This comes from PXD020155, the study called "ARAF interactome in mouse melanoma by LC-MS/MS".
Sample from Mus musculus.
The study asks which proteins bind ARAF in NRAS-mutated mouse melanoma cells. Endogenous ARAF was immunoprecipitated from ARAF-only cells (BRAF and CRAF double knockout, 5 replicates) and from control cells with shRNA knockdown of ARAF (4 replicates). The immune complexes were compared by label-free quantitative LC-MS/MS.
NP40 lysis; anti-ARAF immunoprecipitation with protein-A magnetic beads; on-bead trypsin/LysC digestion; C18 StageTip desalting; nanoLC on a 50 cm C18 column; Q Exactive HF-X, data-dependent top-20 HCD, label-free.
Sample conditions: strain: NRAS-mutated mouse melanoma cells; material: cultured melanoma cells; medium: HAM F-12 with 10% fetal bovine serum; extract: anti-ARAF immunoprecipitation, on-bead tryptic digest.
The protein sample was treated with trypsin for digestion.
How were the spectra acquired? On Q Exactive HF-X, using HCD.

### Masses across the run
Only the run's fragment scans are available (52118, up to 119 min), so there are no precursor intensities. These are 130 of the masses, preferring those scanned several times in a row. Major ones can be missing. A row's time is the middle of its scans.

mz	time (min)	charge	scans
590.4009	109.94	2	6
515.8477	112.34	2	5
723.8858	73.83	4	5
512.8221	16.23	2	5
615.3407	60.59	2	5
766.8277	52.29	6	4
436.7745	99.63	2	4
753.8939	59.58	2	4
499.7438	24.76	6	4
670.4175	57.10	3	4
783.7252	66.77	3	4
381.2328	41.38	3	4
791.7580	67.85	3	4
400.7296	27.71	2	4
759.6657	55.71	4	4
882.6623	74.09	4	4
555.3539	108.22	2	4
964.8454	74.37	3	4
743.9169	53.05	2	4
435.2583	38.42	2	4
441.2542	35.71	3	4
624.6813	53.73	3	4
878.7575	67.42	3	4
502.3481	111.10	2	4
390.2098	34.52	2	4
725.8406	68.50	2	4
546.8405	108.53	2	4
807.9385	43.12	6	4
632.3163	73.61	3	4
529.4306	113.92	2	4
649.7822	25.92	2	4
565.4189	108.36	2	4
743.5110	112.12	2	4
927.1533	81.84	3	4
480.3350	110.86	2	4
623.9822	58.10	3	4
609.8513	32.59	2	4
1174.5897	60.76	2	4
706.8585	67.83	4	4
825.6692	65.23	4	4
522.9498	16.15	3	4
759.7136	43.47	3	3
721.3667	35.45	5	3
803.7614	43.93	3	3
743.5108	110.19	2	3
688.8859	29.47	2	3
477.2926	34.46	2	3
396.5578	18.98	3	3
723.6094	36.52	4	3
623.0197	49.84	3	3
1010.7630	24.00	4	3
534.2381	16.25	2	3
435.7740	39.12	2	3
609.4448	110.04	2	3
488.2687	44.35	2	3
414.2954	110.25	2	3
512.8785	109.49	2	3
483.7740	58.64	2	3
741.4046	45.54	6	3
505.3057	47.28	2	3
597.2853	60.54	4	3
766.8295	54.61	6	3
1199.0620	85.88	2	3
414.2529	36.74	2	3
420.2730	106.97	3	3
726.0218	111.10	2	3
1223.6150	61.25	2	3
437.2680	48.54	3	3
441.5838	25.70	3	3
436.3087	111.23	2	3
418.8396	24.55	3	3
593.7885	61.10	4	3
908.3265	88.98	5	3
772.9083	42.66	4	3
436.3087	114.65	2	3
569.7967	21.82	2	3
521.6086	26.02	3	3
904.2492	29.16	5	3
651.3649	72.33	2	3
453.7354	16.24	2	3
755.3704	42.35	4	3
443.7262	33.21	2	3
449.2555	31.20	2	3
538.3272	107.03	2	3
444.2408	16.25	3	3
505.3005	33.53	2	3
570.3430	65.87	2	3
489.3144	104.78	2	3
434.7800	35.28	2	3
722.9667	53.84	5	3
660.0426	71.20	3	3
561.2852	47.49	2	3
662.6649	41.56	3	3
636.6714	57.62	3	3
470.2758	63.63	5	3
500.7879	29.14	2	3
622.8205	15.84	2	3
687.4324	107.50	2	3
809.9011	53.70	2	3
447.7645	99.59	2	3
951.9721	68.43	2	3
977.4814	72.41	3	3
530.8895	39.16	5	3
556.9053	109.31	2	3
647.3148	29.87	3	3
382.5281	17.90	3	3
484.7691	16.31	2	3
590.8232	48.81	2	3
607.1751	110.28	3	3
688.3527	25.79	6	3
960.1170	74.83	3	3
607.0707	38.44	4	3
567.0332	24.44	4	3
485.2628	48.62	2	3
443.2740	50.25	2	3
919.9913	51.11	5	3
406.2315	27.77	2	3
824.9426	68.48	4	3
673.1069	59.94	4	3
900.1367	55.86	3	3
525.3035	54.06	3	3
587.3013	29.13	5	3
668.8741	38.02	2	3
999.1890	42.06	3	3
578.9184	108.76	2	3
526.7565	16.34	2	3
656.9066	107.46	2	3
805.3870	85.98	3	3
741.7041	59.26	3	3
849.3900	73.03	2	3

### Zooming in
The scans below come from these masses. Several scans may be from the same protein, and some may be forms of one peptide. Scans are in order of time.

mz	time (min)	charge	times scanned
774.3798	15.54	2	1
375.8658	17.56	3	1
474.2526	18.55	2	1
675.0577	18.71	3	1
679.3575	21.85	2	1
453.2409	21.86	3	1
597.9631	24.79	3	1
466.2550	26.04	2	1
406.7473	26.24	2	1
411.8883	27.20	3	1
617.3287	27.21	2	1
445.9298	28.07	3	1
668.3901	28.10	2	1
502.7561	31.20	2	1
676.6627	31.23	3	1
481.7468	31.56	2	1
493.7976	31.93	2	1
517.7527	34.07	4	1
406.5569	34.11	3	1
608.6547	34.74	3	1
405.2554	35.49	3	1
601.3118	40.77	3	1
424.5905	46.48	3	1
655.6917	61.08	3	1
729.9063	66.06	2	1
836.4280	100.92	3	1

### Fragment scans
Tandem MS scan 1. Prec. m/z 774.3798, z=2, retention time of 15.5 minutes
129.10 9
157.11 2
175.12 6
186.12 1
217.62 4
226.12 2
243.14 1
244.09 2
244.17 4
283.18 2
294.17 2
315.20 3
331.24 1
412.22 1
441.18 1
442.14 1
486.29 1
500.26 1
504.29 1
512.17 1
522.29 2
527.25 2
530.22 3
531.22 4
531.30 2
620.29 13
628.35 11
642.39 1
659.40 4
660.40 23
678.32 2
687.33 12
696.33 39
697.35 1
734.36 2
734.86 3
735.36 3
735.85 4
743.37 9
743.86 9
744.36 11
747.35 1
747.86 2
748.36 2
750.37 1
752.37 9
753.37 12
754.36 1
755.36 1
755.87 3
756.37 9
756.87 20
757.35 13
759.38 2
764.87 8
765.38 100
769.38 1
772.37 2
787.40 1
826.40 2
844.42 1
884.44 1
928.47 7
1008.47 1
Suggested sequence: RHPGGDRTGNHTSR - good, 90%
Assignments: 157.11 [y1-H2O] | 175.12 [y1] | 294.17 [b2] | 500.26 [y4] | 620.29 [b6] | 678.32 [b13-H2O++] | 687.33 [b13++] | 696.33 [y13++] | 754.36 [y7-H2O] | 765.38 [parent-H2O++] | 772.37 [y7] | 928.47 [y8]

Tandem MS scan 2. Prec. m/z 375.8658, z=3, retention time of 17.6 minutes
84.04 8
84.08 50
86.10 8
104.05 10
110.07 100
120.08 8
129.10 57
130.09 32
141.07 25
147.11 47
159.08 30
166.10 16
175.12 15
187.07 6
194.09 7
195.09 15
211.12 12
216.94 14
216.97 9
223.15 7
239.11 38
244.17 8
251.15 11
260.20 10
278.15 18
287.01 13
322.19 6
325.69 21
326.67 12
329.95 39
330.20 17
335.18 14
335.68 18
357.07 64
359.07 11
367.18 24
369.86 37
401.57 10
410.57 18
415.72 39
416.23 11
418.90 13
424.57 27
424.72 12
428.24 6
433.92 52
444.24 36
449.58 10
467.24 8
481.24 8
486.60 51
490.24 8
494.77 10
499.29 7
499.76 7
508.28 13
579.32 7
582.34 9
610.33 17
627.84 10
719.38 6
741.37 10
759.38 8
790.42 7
Suggested sequence: HTPAVRGEMK - firm, 99%
Assignments: 84.04 [imm(E-H2O)] | 84.08 [imm(K-NH3)] | 104.05 [imm(M)] | 110.07 [imm(H)] | 129.10 [y1-H2O] | 130.09 [y1-NH3] | 147.11 [y1] | 211.12 [a2] | 239.11 [b2] | 278.15 [y2] | 369.86 [parent-H2O+++] | 415.72 [b8-H2O++] | 424.72 [b8++] | 444.24 [y8++] | 481.24 [b9-H2O++] | 490.24 [b9++] | 494.77 [y9++] | 610.33 [internal PAVRGE] | 719.38 [y6] | 790.42 [y7]

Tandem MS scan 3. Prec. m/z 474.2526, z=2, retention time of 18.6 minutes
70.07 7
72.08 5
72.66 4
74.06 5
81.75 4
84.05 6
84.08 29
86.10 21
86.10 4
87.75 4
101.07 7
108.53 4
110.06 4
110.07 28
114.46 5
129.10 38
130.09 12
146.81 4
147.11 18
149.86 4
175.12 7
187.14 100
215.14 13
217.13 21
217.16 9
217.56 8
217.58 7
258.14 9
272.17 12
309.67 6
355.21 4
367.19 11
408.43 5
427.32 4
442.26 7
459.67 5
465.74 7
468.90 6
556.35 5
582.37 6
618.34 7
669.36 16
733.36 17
Suggested sequence: TLDAKM(ox)PR - good, 95%
Assignments: 70.07 [imm(P)] | 74.06 [a1] | 84.08 [imm(K-NH3)] | 86.10 [imm(L/I)] | 175.12 [y1] | 187.14 [a2] | 215.14 [b2] | 272.17 [y2] | 309.67 [y5++] | 355.21 [y3-CH4SO] | 367.19 [y6++] | 465.74 [parent-NH3++] | 618.34 [y5] | 669.36 [y6-CH4SO] | 733.36 [y6]

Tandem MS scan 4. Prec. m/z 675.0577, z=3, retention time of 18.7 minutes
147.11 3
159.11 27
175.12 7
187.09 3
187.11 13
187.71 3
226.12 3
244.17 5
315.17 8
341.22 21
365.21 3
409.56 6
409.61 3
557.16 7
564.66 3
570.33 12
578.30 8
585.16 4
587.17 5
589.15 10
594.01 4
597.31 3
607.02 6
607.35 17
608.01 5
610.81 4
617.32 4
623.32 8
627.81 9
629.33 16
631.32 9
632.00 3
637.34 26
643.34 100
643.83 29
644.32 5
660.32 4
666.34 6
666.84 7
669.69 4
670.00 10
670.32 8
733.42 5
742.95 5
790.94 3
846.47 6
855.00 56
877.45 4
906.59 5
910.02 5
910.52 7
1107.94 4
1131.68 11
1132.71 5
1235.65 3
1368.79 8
Suggested sequence: SVQPQSHKPQPARKLPPK - good, 90%
Assignments: 147.11 [y1] | 159.11 [a2] | 187.11 [b2] | 226.12 [internal QP] | 244.17 [y2] | 315.17 [b3] | 341.22 [y3] | 570.33 [y15+++] | 578.30 [internal PQSHK] | 643.34 [b12++] | 855.00 [y15++] | 906.59 [y8] | 910.02 [y16-H2O++] | 910.52 [y16-NH3++]

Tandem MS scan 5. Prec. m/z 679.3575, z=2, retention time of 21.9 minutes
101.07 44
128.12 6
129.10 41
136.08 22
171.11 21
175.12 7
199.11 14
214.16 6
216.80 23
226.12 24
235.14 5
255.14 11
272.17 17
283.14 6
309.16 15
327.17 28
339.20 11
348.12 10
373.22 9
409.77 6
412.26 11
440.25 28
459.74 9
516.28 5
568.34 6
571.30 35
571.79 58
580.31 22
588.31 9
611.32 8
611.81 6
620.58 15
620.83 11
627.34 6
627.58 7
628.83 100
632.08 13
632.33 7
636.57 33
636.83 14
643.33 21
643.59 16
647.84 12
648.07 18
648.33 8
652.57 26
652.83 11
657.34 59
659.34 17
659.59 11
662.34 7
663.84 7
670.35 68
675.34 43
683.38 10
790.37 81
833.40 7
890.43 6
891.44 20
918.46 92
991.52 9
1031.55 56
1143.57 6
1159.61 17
Suggested sequence: TPQLKDSSQTPR - firm, 99%
Assignments: 101.07 [imm(Q)] | 171.11 [a2] | 175.12 [y1] | 199.11 [b2] | 226.12 [internal PQ] | 255.14 [y2-NH3] | 272.17 [y2] | 309.16 [b3-H2O] | 327.17 [b3] | 339.20 [internal PQL] | 373.22 [y3] | 412.26 [a4] | 440.25 [b4] | 459.74 [y8++] | 516.28 [y9++] | 568.34 [b5] | 571.30 [y10-H2O++] | 571.79 [y10-NH3++] | 580.31 [y10++] | 588.31 [y5] | 628.83 [y11++] | 670.35 [parent-H2O++] | 675.34 [y6] | 683.38 [b6] | 790.37 [y7] | 918.46 [y8] | 1031.55 [y9] | 1159.61 [y10]

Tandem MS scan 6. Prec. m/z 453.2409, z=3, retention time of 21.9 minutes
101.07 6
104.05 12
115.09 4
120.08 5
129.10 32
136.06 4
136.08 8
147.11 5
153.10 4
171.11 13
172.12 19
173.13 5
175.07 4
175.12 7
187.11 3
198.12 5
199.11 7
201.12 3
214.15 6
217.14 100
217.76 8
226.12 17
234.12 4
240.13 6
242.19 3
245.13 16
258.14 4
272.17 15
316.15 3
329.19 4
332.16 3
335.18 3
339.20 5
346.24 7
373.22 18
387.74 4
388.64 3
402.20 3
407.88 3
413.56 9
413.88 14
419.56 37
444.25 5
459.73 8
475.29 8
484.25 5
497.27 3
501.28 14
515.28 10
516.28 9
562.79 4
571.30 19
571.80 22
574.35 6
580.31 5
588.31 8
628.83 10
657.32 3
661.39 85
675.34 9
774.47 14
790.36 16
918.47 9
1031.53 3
Same neutral mass as scan 5, at another charge and at about the same time. Recurring here: that scan's y5, y6, y7, y8, y8++, y9++, y10++ and y11++.
Suggested sequence: TPQLKDSSQTPR - firm, 99%
Assignments: 101.07 [imm(Q)] | 171.11 [a2] | 175.12 [y1] | 199.11 [b2] | 272.17 [y2] | 339.20 [internal PQL] | 373.22 [y3] | 419.56 [y11+++] | 444.25 [internal LKDS] | 459.73 [y8++] | 484.25 [y4-NH3] | 501.28 [y4] | 516.28 [y9++] | 571.30 [y10-H2O++] | 571.80 [y10-NH3++] | 580.31 [y10++] | 588.31 [y5] | 628.83 [y11++] | 675.34 [y6] | 790.36 [y7] | 918.47 [y8]

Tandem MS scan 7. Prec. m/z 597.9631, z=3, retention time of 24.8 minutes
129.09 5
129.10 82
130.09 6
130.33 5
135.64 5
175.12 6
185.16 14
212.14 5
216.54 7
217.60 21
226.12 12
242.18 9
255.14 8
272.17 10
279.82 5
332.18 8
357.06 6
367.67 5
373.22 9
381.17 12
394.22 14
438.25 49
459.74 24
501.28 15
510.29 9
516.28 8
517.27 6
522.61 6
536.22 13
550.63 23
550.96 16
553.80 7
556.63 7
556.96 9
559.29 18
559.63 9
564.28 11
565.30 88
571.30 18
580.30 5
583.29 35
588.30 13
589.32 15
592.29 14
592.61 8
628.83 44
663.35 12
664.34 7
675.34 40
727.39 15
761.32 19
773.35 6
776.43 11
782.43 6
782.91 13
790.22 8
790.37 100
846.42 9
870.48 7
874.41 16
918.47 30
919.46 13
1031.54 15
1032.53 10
Against scan 6, this peptide measures about 434.17 Da heavier. Shared peaks include that scan's y5, y6, y7, y8, y8++, y9++, y10++ and y11++. Shifted by that mass, divided by the ion's charge: that scan's y11+++ to 564.28 (y14+++ here).
Suggested sequence: TPRT(ph)PQLKDSSQTPR - fair, 65% / T(ph)PRTPQLKDSSQTPR - speculative, 30%
Assignments, taking the likeliest candidate: 175.12 [y1] | 226.12 [internal PQ] | 242.18 [internal LK] | 255.14 [y2-NH3] | 272.17 [y2] | 332.18 [b6-H3PO4++] | 373.22 [y3] | 381.17 [b6++] | 438.25 [b4-H3PO4] | 459.74 [y8++] | 501.28 [y4] | 510.29 [b9-H3PO4++] | 516.28 [y9++] | 536.22 [b4] | 553.80 [b10-H3PO4++] | 564.28 [y14+++] | 565.30 [parent-H3PO4+++] | 571.30 [y10-H2O++] | 580.30 [y10++] | 588.30 [y5] | 592.29 [parent-NH3+++] | 628.83 [y11++] | 663.35 [b6-H3PO4] | 675.34 [y6] | 761.32 [b6] | 773.35 [y7-NH3] | 776.43 [b7-H3PO4] | 790.37 [y7] | 846.42 [a7] | 874.41 [b7] | 918.47 [y8] | 1031.54 [y9]

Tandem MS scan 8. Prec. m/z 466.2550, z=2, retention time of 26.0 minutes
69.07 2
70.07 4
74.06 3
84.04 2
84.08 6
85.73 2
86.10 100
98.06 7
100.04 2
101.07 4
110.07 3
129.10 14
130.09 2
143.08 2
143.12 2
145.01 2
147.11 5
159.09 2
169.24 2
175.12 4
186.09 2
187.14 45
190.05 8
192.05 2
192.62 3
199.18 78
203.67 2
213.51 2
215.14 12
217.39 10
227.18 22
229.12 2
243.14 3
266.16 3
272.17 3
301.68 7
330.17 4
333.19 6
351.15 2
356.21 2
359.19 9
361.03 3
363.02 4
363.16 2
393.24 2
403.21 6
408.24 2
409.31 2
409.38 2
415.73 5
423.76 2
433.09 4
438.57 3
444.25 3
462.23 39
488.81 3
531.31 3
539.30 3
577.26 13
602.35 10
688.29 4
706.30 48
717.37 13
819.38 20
Against scan 3, this peptide measures about 16.00 Da lighter. The peaks in common include that scan's b2, y1 and y2. Shifted by that mass, divided by the ion's charge: scan 3's y5 to 602.35, y5++ to 301.68, y6 to 717.37, y6++ to 359.19.
Suggested sequence: TLDAKMPR - firm, 99%
Assignments: 70.07 [imm(P)] | 74.06 [a1] | 84.08 [imm(K-NH3)] | 86.10 [imm(L/I)] | 175.12 [y1] | 187.14 [a2] | 215.14 [b2] | 266.16 [y4++] | 272.17 [y2] | 301.68 [y5++] | 330.17 [b3] | 359.19 [y6++] | 403.21 [y3] | 415.73 [y7++] | 531.31 [y4] | 602.35 [y5] | 717.37 [y6]

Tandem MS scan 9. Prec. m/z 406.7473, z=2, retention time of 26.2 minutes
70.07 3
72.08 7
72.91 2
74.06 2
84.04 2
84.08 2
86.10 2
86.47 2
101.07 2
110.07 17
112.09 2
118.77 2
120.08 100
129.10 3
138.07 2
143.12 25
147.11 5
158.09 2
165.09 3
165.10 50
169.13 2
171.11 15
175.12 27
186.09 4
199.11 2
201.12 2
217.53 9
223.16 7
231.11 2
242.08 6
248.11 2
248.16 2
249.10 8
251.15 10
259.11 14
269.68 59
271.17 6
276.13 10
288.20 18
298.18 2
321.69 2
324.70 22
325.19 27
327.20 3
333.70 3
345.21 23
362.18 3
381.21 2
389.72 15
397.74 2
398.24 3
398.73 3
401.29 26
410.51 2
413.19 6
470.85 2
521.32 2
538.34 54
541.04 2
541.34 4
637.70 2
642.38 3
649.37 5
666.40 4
Suggested sequence: AVTPVPTK - good, 95%
Assignments: 70.07 [imm(P)] | 72.08 [imm(V)] | 74.06 [imm(T)] | 84.08 [imm(K-NH3)] | 129.10 [y1-H2O] | 143.12 [a2] | 147.11 [y1] | 171.11 [b2] | 248.16 [y2] | 271.17 [y5++] | 321.69 [y6++] | 327.20 [y3-H2O] | 345.21 [y3] | 397.74 [parent-H2O++] | 398.24 [parent-NH3++] | 541.34 [y5] | 642.38 [y6]

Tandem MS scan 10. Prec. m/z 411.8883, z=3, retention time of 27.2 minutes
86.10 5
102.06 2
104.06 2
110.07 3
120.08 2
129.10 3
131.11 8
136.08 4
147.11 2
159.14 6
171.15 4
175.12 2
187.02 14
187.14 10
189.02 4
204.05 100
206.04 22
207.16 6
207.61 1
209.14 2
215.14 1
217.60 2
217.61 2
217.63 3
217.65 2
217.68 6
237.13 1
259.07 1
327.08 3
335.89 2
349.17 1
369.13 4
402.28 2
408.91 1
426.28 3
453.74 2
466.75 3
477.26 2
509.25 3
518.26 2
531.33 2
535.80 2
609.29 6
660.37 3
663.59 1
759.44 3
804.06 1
Suggested sequence: VVEM(ox)VEEKVR - good, 90%
Assignments: 102.06 [imm(E)] | 171.15 [a2] | 175.12 [y1] | 402.28 [y3] | 453.74 [y7++] | 509.25 [y8-H2O++] | 518.26 [y8++] | 531.33 [y4] | 660.37 [y5] | 759.44 [y6]

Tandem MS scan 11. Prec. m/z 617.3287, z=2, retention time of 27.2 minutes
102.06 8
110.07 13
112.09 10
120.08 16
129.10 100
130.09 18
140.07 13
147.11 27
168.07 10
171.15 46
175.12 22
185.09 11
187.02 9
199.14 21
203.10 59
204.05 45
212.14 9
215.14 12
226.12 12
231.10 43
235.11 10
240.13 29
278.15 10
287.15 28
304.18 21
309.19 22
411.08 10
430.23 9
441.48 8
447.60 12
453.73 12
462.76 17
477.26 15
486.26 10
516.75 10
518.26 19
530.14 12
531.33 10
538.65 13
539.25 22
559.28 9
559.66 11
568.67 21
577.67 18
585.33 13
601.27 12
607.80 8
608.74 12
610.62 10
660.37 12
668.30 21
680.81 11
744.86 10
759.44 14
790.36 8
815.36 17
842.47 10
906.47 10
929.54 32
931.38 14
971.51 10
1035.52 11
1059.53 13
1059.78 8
The same neutral mass as scan 10, at another charge and at about the same time. The peaks in common include scan 10's y1, y4, y5, y6, y7++ and y8++.
Suggested sequence: VVEM(ox)VEEKVR - firm, 99%
Assignments: 102.06 [imm(E)] | 112.09 [imm(R-NH3)] | 171.15 [a2] | 175.12 [y1] | 199.14 [b2] | 453.73 [y7++] | 486.26 [y8-CH4SO++] | 518.26 [y8++] | 531.33 [y4] | 559.28 [y9-NH3++] | 585.33 [parent-CH4SO++] | 660.37 [y5] | 759.44 [y6] | 842.47 [y7-CH4SO] | 906.47 [y7] | 1035.52 [y8] | 1059.53 [b9]

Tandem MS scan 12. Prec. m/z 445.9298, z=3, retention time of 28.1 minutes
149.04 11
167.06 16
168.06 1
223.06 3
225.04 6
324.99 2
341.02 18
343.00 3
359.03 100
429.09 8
Suggested sequence: VNQIQDHLLKK - tentative, 60%
Assignments: -

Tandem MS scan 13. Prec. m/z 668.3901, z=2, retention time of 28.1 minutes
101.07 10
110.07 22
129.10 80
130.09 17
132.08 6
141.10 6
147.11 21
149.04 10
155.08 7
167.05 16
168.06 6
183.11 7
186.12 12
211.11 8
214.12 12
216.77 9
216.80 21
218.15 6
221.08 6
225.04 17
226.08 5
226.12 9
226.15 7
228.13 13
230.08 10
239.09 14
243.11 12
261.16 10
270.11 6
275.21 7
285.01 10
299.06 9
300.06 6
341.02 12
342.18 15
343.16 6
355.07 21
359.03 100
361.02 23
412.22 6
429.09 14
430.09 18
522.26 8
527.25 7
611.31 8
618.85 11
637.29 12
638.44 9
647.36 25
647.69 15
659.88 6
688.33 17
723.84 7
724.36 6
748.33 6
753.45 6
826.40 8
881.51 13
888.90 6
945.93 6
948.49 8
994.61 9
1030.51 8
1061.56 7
Suggested sequence: VNQIQDHLLKK - firm, 99%
Assignments: 101.07 [imm(Q)] | 110.07 [imm(H)] | 129.10 [y1-H2O] | 130.09 [y1-NH3] | 147.11 [y1] | 186.12 [a2] | 214.12 [b2] | 275.21 [y2] | 342.18 [b3] | 618.85 [y10++] | 638.44 [y5] | 659.88 [parent-NH3++] | 753.45 [y6] | 881.51 [y7] | 948.49 [b8] | 994.61 [y8] | 1061.56 [b9]

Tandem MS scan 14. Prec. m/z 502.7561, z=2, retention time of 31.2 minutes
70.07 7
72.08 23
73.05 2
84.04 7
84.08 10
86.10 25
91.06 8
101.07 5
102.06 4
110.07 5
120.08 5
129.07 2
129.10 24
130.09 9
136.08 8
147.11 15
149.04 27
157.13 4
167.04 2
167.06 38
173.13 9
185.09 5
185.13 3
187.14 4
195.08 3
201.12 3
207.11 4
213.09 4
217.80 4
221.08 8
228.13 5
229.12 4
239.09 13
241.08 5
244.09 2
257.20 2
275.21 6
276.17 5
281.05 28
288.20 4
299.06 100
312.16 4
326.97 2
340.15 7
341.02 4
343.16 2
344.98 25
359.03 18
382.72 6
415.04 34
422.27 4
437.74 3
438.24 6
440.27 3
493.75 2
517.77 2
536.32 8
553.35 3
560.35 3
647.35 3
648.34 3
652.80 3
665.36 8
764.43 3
Suggested sequence: (pyro)-QEVENFKK - firm, 99%
Assignments: 72.08 [imm(V)] | 84.04 [a1] | 84.08 [imm(K-NH3)] | 101.07 [imm(Q)] | 102.06 [imm(E)] | 120.08 [imm(F)] | 129.10 [y1-H2O] | 130.09 [y1-NH3] | 147.11 [y1] | 213.09 [a2] | 241.08 [b2] | 257.20 [y2-H2O] | 275.21 [y2] | 312.16 [a3] | 340.15 [b3] | 343.16 [internal VEN] | 382.72 [y6++] | 422.27 [y3] | 438.24 [y7-H2O++] | 493.75 [parent-H2O++] | 536.32 [y4] | 647.35 [y5-H2O] | 665.36 [y5] | 764.43 [y6]

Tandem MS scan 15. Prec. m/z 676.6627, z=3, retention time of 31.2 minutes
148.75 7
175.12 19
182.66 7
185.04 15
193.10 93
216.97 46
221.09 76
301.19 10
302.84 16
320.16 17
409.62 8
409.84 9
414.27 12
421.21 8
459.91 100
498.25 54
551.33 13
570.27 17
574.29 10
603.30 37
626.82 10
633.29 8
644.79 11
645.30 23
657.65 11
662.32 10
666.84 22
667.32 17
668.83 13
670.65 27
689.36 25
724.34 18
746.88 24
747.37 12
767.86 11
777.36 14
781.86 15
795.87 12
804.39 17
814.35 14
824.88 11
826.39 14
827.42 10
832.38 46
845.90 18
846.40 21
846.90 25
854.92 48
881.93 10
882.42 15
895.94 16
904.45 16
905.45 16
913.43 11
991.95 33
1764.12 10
Suggested sequence: no confident match

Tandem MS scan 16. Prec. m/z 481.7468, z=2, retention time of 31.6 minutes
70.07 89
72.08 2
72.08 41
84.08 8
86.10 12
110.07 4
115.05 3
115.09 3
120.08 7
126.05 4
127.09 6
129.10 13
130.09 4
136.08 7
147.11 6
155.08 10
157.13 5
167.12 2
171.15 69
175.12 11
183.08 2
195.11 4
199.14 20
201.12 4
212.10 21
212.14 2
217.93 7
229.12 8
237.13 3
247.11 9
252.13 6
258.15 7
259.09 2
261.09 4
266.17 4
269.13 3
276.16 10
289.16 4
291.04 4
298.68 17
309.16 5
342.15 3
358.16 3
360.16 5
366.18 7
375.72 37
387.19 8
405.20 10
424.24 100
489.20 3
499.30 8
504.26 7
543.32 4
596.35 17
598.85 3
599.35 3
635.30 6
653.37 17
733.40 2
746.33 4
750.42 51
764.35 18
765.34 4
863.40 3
Relative to scan 11, the neutral mass is about 271.16 Da lighter. Recurring here: that scan's b2. Moved by the same mass: scan 11's y7 to 635.30 (y5 here), y8 to 764.35 (y6 here).
Suggested sequence: VVEMVEEK - firm, 99%
Assignments: 72.08 [imm(V)] | 84.08 [imm(K-NH3)] | 129.10 [y1-H2O] | 130.09 [y1-NH3] | 147.11 [y1] | 171.15 [a2] | 199.14 [b2] | 258.15 [y2-H2O] | 276.16 [y2] | 309.16 [y5-H2O++] | 342.15 [internal VEM-H2O] | 358.16 [internal VEE] | 360.16 [internal VEM] | 387.19 [y3-H2O] | 405.20 [y3] | 489.20 [internal EMVE] | 504.26 [y4] | 635.30 [y5] | 746.33 [y6-H2O] | 764.35 [y6]
Another precursor seems to contribute: GGPPGPPINR/2 at m/z 481.26, with 115.05 [b2] | 175.12 [y1] | 212.10 [b3] | 289.16 [y2] | 366.18 [b5] | 499.30 [y4] | 596.35 [y5] | 653.37 [y6] | 750.42 [y7]

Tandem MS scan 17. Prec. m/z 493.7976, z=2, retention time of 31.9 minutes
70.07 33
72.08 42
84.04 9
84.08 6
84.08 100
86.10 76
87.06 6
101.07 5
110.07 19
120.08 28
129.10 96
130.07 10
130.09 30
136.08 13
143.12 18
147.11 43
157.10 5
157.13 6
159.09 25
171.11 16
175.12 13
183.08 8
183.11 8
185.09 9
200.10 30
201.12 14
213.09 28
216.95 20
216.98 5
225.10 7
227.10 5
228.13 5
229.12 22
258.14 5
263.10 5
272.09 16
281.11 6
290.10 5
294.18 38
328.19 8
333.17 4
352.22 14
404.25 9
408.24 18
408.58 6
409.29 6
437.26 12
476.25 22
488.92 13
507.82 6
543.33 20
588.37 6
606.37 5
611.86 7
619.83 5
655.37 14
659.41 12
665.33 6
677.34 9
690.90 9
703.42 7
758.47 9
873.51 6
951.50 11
Suggested sequence: IDVAAIKEK - firm, 99%
Assignments: 72.08 [imm(V)] | 84.04 [imm(E-H2O)] | 84.08 [imm(K-NH3)] | 86.10 [imm(L/I)] | 129.10 [y1-H2O] | 130.09 [y1-NH3] | 147.11 [y1] | 201.12 [a2] | 229.12 [b2] | 258.14 [y2-H2O] | 328.19 [b3] | 404.25 [y3] | 437.26 [y8++] | 588.37 [y5] | 659.41 [y6] | 758.47 [y7] | 873.51 [y8]

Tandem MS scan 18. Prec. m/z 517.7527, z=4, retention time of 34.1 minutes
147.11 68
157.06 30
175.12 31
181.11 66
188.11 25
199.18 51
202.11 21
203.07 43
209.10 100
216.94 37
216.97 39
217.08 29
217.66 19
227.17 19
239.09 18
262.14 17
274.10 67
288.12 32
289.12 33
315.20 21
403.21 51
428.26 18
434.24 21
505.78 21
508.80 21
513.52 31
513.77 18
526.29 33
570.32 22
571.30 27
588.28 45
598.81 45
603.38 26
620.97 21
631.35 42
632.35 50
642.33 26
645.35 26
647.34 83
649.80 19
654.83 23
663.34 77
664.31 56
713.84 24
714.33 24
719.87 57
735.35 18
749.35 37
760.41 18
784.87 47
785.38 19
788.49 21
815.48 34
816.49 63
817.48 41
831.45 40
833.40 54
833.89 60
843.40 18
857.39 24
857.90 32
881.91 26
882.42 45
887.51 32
Suggested sequence: HAPPPAAVNGQPPPEPSAPAK + a calcium ion in place of two protons (+37.947 Da) (site open) - good, 90%
Assignments: 147.11 [y1] | 181.11 [a2] | 202.11 [b4++] | 209.10 [b2] | 315.20 [y3] | 403.21 [b4] | 434.24 [internal PPPAA] | 570.32 [y6] | 571.30 [b6] | 642.33 [b7] | 664.31 [y13++] | 713.84 [y14++] | 749.35 [y15++] | 784.87 [y16++] | 833.40 [y17++] | 881.91 [y18++] | 882.42 [y18++ isotope]

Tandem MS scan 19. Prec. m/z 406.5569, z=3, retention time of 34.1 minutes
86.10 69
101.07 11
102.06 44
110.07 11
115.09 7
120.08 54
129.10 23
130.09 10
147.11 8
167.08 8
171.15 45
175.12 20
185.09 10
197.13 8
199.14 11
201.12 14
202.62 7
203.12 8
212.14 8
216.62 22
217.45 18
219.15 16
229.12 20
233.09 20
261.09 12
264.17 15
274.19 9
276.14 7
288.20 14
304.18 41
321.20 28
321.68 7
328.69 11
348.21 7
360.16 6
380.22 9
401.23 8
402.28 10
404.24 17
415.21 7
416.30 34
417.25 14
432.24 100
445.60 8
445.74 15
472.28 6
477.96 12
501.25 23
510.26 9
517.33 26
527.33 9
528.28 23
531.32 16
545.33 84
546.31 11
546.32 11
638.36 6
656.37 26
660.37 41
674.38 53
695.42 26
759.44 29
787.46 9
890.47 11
Compared with scan 11, the neutral mass is about 15.99 Da lighter. Recurring here: that scan's b2, y1, y4, y5 and y6. Shifted by that mass, divided by the ion's charge: that scan's y7 to 890.47, y7++ to 445.74, y8++ to 510.26.
Suggested sequence: VVEMVEEKVR - firm, 99%
Assignments: 102.06 [imm(E)] | 171.15 [a2] | 175.12 [y1] | 199.14 [b2] | 274.19 [y2] | 321.68 [y5-H2O++] | 380.22 [y6++] | 402.28 [y3] | 445.74 [y7++] | 501.25 [y8-H2O++] | 510.26 [y8++] | 531.32 [y4] | 660.37 [y5] | 759.44 [y6] | 890.47 [y7]
Another precursor seems to contribute: RFQLEELRK/3 at m/z 406.90, with 147.11 [y1] | 304.18 [b2] | 416.30 [y3] | 432.24 [b3] | 674.38 [y5] | 787.46 [y6]

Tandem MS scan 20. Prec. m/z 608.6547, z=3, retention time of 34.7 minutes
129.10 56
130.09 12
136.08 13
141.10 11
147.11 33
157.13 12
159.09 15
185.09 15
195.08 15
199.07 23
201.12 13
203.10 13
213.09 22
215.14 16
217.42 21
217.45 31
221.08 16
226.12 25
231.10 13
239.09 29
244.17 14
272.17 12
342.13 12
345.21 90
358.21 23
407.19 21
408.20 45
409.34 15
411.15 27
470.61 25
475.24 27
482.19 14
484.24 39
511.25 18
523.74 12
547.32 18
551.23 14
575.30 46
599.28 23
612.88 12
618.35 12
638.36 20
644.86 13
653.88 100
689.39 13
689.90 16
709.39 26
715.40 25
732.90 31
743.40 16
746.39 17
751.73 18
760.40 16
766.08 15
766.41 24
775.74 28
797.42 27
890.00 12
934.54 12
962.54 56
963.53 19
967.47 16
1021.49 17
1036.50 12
Suggested sequence: ETESAPGSPRAVTPVPTK - good, 90%
Assignments: 129.10 [y1-H2O] | 130.09 [y1-NH3] | 147.11 [y1] | 203.10 [a2] | 213.09 [b2-H2O] | 226.12 [internal APG] | 231.10 [b2] | 342.13 [b3-H2O] | 345.21 [y3] | 644.86 [y13-H2O++] | 653.88 [y13++] | 689.39 [y14++] | 689.90 [y14++ isotope] | 732.90 [y15++] | 797.42 [y16++]

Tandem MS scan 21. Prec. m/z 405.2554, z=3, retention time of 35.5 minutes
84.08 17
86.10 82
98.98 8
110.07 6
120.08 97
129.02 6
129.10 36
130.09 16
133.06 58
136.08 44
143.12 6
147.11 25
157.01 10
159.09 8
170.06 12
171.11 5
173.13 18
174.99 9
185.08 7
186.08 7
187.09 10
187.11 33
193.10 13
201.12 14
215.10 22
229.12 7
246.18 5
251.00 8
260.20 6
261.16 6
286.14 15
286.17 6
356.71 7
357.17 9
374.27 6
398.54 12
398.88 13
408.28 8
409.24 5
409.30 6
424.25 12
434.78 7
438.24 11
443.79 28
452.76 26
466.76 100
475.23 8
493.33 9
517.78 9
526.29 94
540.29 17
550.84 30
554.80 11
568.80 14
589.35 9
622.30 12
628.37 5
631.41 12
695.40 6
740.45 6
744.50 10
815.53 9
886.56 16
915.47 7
Relative to scan 17, the neutral mass is about 227.16 Da heavier. Shared peaks include that scan's b2 and y1. Moved by the same mass, divided by the ion's charge: that scan's y3 to 631.41 (y5 here), y5 to 815.53 (y7 here), y6 to 886.56 (y8 here), y8++ to 550.84 (y10++ here).
Suggested sequence: IDVAAIKEKVK - firm, 99%
Assignments: 84.08 [imm(K-NH3)] | 86.10 [imm(L/I)] | 129.10 [y1-H2O] | 130.09 [y1-NH3] | 147.11 [y1] | 201.12 [a2] | 229.12 [b2] | 246.18 [y2] | 286.14 [internal DVA] | 357.17 [internal DVAA] | 374.27 [y3] | 408.28 [y7++] | 434.78 [y8-H2O++] | 443.79 [y8++] | 493.33 [y9++] | 550.84 [y10++] | 631.41 [y5] | 744.50 [y6] | 815.53 [y7] | 886.56 [y8]

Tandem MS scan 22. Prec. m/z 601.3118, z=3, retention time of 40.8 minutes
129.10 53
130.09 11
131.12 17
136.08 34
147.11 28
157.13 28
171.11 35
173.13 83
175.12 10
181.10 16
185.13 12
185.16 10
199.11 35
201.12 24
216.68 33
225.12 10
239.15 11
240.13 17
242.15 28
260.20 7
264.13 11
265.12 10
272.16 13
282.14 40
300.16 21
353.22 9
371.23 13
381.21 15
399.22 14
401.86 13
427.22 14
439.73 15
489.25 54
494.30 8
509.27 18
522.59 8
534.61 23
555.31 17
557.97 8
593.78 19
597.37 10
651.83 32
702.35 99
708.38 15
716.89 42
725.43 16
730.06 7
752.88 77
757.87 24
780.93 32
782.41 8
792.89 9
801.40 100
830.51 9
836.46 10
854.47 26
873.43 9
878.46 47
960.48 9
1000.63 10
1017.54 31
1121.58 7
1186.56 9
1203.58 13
Suggested sequence: SLPTTVPESPNYRNAR - good, 90%
Assignments: 136.08 [imm(Y)] | 171.11 [internal PT-CO] | 173.13 [a2] | 175.12 [y1] | 181.10 [internal PT-H2O] | 199.11 [internal PT] | 201.12 [b2] | 282.14 [internal PTT-H2O] | 300.16 [internal PTT] | 371.23 [a4] | 381.21 [b4-H2O] | 399.22 [b4] | 427.22 [internal TVPE] | 489.25 [y8++] | 534.61 [y14+++] | 593.78 [y10-NH3++] | 651.83 [y11++] | 702.35 [y12++] | 752.88 [y13++] | 792.89 [y14-NH3++] | 801.40 [y14++] | 873.43 [y7-NH3] | 1186.56 [y10-NH3] | 1203.58 [y10]

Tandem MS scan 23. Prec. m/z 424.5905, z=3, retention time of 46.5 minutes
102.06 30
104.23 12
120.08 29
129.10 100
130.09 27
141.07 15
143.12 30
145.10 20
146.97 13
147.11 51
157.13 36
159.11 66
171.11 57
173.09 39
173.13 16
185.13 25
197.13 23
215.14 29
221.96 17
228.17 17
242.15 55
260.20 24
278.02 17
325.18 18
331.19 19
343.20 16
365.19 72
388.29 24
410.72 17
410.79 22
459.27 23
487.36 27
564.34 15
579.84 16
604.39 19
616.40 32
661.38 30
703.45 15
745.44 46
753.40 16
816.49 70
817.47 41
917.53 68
Suggested sequence: LGALTAEEVKLK - firm, 99%
Assignments: 102.06 [imm(E)] | 129.10 [y1-H2O] | 130.09 [y1-NH3] | 143.12 [a2] | 145.10 [internal TA-CO] | 147.11 [y1] | 157.13 [internal AL-CO] | 171.11 [b2] | 173.09 [internal TA] | 185.13 [internal AL] | 197.13 [internal LT-H2O] | 215.14 [internal LT] | 228.17 [internal VK] | 242.15 [b3] | 260.20 [y2] | 343.20 [internal GALT] | 388.29 [y3] | 459.27 [y8++] | 487.36 [y4] | 579.84 [y11++] | 616.40 [y5] | 745.44 [y6] | 816.49 [y7] | 917.53 [y8]

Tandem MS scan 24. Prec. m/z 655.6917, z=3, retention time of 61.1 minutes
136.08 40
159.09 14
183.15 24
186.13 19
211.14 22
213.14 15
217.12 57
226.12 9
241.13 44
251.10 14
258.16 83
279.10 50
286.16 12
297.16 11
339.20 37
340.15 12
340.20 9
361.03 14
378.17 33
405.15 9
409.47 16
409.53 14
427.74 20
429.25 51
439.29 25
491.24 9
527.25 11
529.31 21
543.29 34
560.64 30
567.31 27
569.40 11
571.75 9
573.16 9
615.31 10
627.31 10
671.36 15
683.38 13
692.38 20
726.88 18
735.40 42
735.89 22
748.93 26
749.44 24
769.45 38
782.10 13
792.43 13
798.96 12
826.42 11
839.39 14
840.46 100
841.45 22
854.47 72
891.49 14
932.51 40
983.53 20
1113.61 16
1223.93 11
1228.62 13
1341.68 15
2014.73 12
Suggested sequence: WVPLQIDMKPEVPREK - good, 90%
Assignments: 159.09 [imm(W)] | 258.16 [a2] | 286.16 [b2] | 339.20 [internal PLQ] | 427.74 [y7++] | 529.31 [y4] | 567.31 [internal PLQID] | 671.36 [y11++] | 726.88 [y12-NH3++] | 735.40 [y12++] | 840.46 [y14++] | 854.47 [y7] | 1113.61 [y9] | 1228.62 [y10]
Another precursor seems to contribute: YDVYLINPQGK/2 at m/z 655.34, with 279.10 [b2] | 378.17 [b3] | 429.25 [y4] | 543.29 [y5] | 769.45 [y7]

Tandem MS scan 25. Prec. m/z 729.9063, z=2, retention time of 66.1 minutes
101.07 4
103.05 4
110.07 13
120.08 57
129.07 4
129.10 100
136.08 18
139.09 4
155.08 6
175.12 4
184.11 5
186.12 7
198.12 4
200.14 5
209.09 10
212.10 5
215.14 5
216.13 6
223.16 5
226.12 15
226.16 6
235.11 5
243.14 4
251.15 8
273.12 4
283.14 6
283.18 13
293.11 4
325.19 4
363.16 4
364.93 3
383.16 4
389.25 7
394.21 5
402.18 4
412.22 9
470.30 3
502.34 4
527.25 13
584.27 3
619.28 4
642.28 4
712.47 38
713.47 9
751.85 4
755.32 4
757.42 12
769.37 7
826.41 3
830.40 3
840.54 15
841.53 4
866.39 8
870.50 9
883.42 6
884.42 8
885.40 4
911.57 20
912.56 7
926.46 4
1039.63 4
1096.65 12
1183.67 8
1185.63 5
Suggested sequence: GAFSGQAQPLLTLR - firm, 99%
Assignments: 101.07 [a2] | 120.08 [imm(F)] | 129.07 [b2] | 175.12 [y1] | 273.12 [internal SGQ] | 363.16 [b4] | 389.25 [y3] | 402.18 [b5-H2O] | 502.34 [y4] | 619.28 [b7] | 712.47 [y6] | 840.54 [y7] | 911.57 [y8] | 1039.63 [y9] | 1096.65 [y10] | 1183.67 [y11]

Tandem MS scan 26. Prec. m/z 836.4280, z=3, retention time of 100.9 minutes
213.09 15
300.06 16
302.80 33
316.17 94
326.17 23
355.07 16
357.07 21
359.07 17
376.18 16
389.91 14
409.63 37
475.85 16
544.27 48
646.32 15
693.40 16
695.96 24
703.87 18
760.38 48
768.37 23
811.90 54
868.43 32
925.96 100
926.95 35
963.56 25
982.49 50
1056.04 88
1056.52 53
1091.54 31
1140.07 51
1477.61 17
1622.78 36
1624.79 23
Suggested sequence: (ac)-SVPAFIDISEEDQAAELRAYLK - good, 90%
Assignments: 316.17 [internal PAF] | 326.17 [b3] | 376.18 [internal FID] | 544.27 [b5] | 703.87 [y12++] | 760.38 [y20+++] | 768.37 [y13++] | 811.90 [y14++] | 868.43 [y15++] | 925.96 [y16++] | 963.56 [y8] | 982.49 [y17++] | 1056.04 [y18++] | 1091.54 [y19++] | 1140.07 [y20++] | 1622.78 [y14]

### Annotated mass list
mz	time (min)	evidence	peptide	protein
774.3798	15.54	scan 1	RHPGGDRTGNHTSR	Larp1
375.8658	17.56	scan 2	HTPAVRGEMK	Larp1
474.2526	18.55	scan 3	TLDAKM(ox)PR	Larp1
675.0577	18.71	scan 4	SVQPQSHKPQPARKLPPK	Larp1
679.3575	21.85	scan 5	TPQLKDSSQTPR	Larp1
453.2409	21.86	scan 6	TPQLKDSSQTPR	Larp1
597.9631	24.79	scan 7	TPRT(ph)PQLKDSSQTPR (site uncertain)	Larp1
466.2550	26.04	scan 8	TLDAKMPR	Larp1
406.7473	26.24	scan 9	AVTPVPTK	Larp1
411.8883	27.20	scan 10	VVEM(ox)VEEKVR	Larp1
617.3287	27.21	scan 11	VVEM(ox)VEEKVR	Larp1
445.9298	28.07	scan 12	VNQIQDHLLKK (uncertain)	Tbc1d5, if the peptide is right
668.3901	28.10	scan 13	VNQIQDHLLKK	Tbc1d5
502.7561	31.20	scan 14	(pyro)-QEVENFKK	Larp1
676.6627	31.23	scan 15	unknown	-
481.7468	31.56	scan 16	VVEMVEEK	Larp1
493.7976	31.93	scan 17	IDVAAIKEK	Krr1
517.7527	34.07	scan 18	HAPPPAAVNGQPPPEPSAPAK with a calcium ion in place of two protons (+37.947 Da); the site is not settled	Larp1
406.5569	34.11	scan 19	VVEMVEEKVR	Larp1
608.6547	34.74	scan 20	ETESAPGSPRAVTPVPTK	Larp1
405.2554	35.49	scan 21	IDVAAIKEKVK	Krr1
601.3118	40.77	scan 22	SLPTTVPESPNYRNAR	Larp1
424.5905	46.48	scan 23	LGALTAEEVKLK	Krr1
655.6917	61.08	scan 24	WVPLQIDMKPEVPREK	Larp1
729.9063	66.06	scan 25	GAFSGQAQPLLTLR	Tbc1d5
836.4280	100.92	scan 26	(ac)-SVPAFIDISEEDQAAELRAYLK	Eif3m

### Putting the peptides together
- Scans 1, 2, 3, 4, 5, 6, 7, 8, 9, 10, 11, 14, 16, 18, 19, 20, 22 and 24: 14 peptides of La-related protein 1 (Larp1, Q6ZQ58). These scans cover residues 105-125, 159-176, 225-240, 253-262, 441-450, 491-508, 632-645, 681-688, 743-758, 762-776 and 786-793 of its 1072 residues.
- Scans 13 and 25: 2 peptides of TBC1 domain family member 5 (Tbc1d5, Q80XQ2). These scans cover residues 301-311 and 747-760 of its 815 residues. Scan 12 may belong here too.
- Scans 17, 21 and 23: 3 peptides of KRR1 small subunit processome component homolog (Krr1, Q8BGA5). These scans cover residues 340-350 and 357-368 of its 380 residues.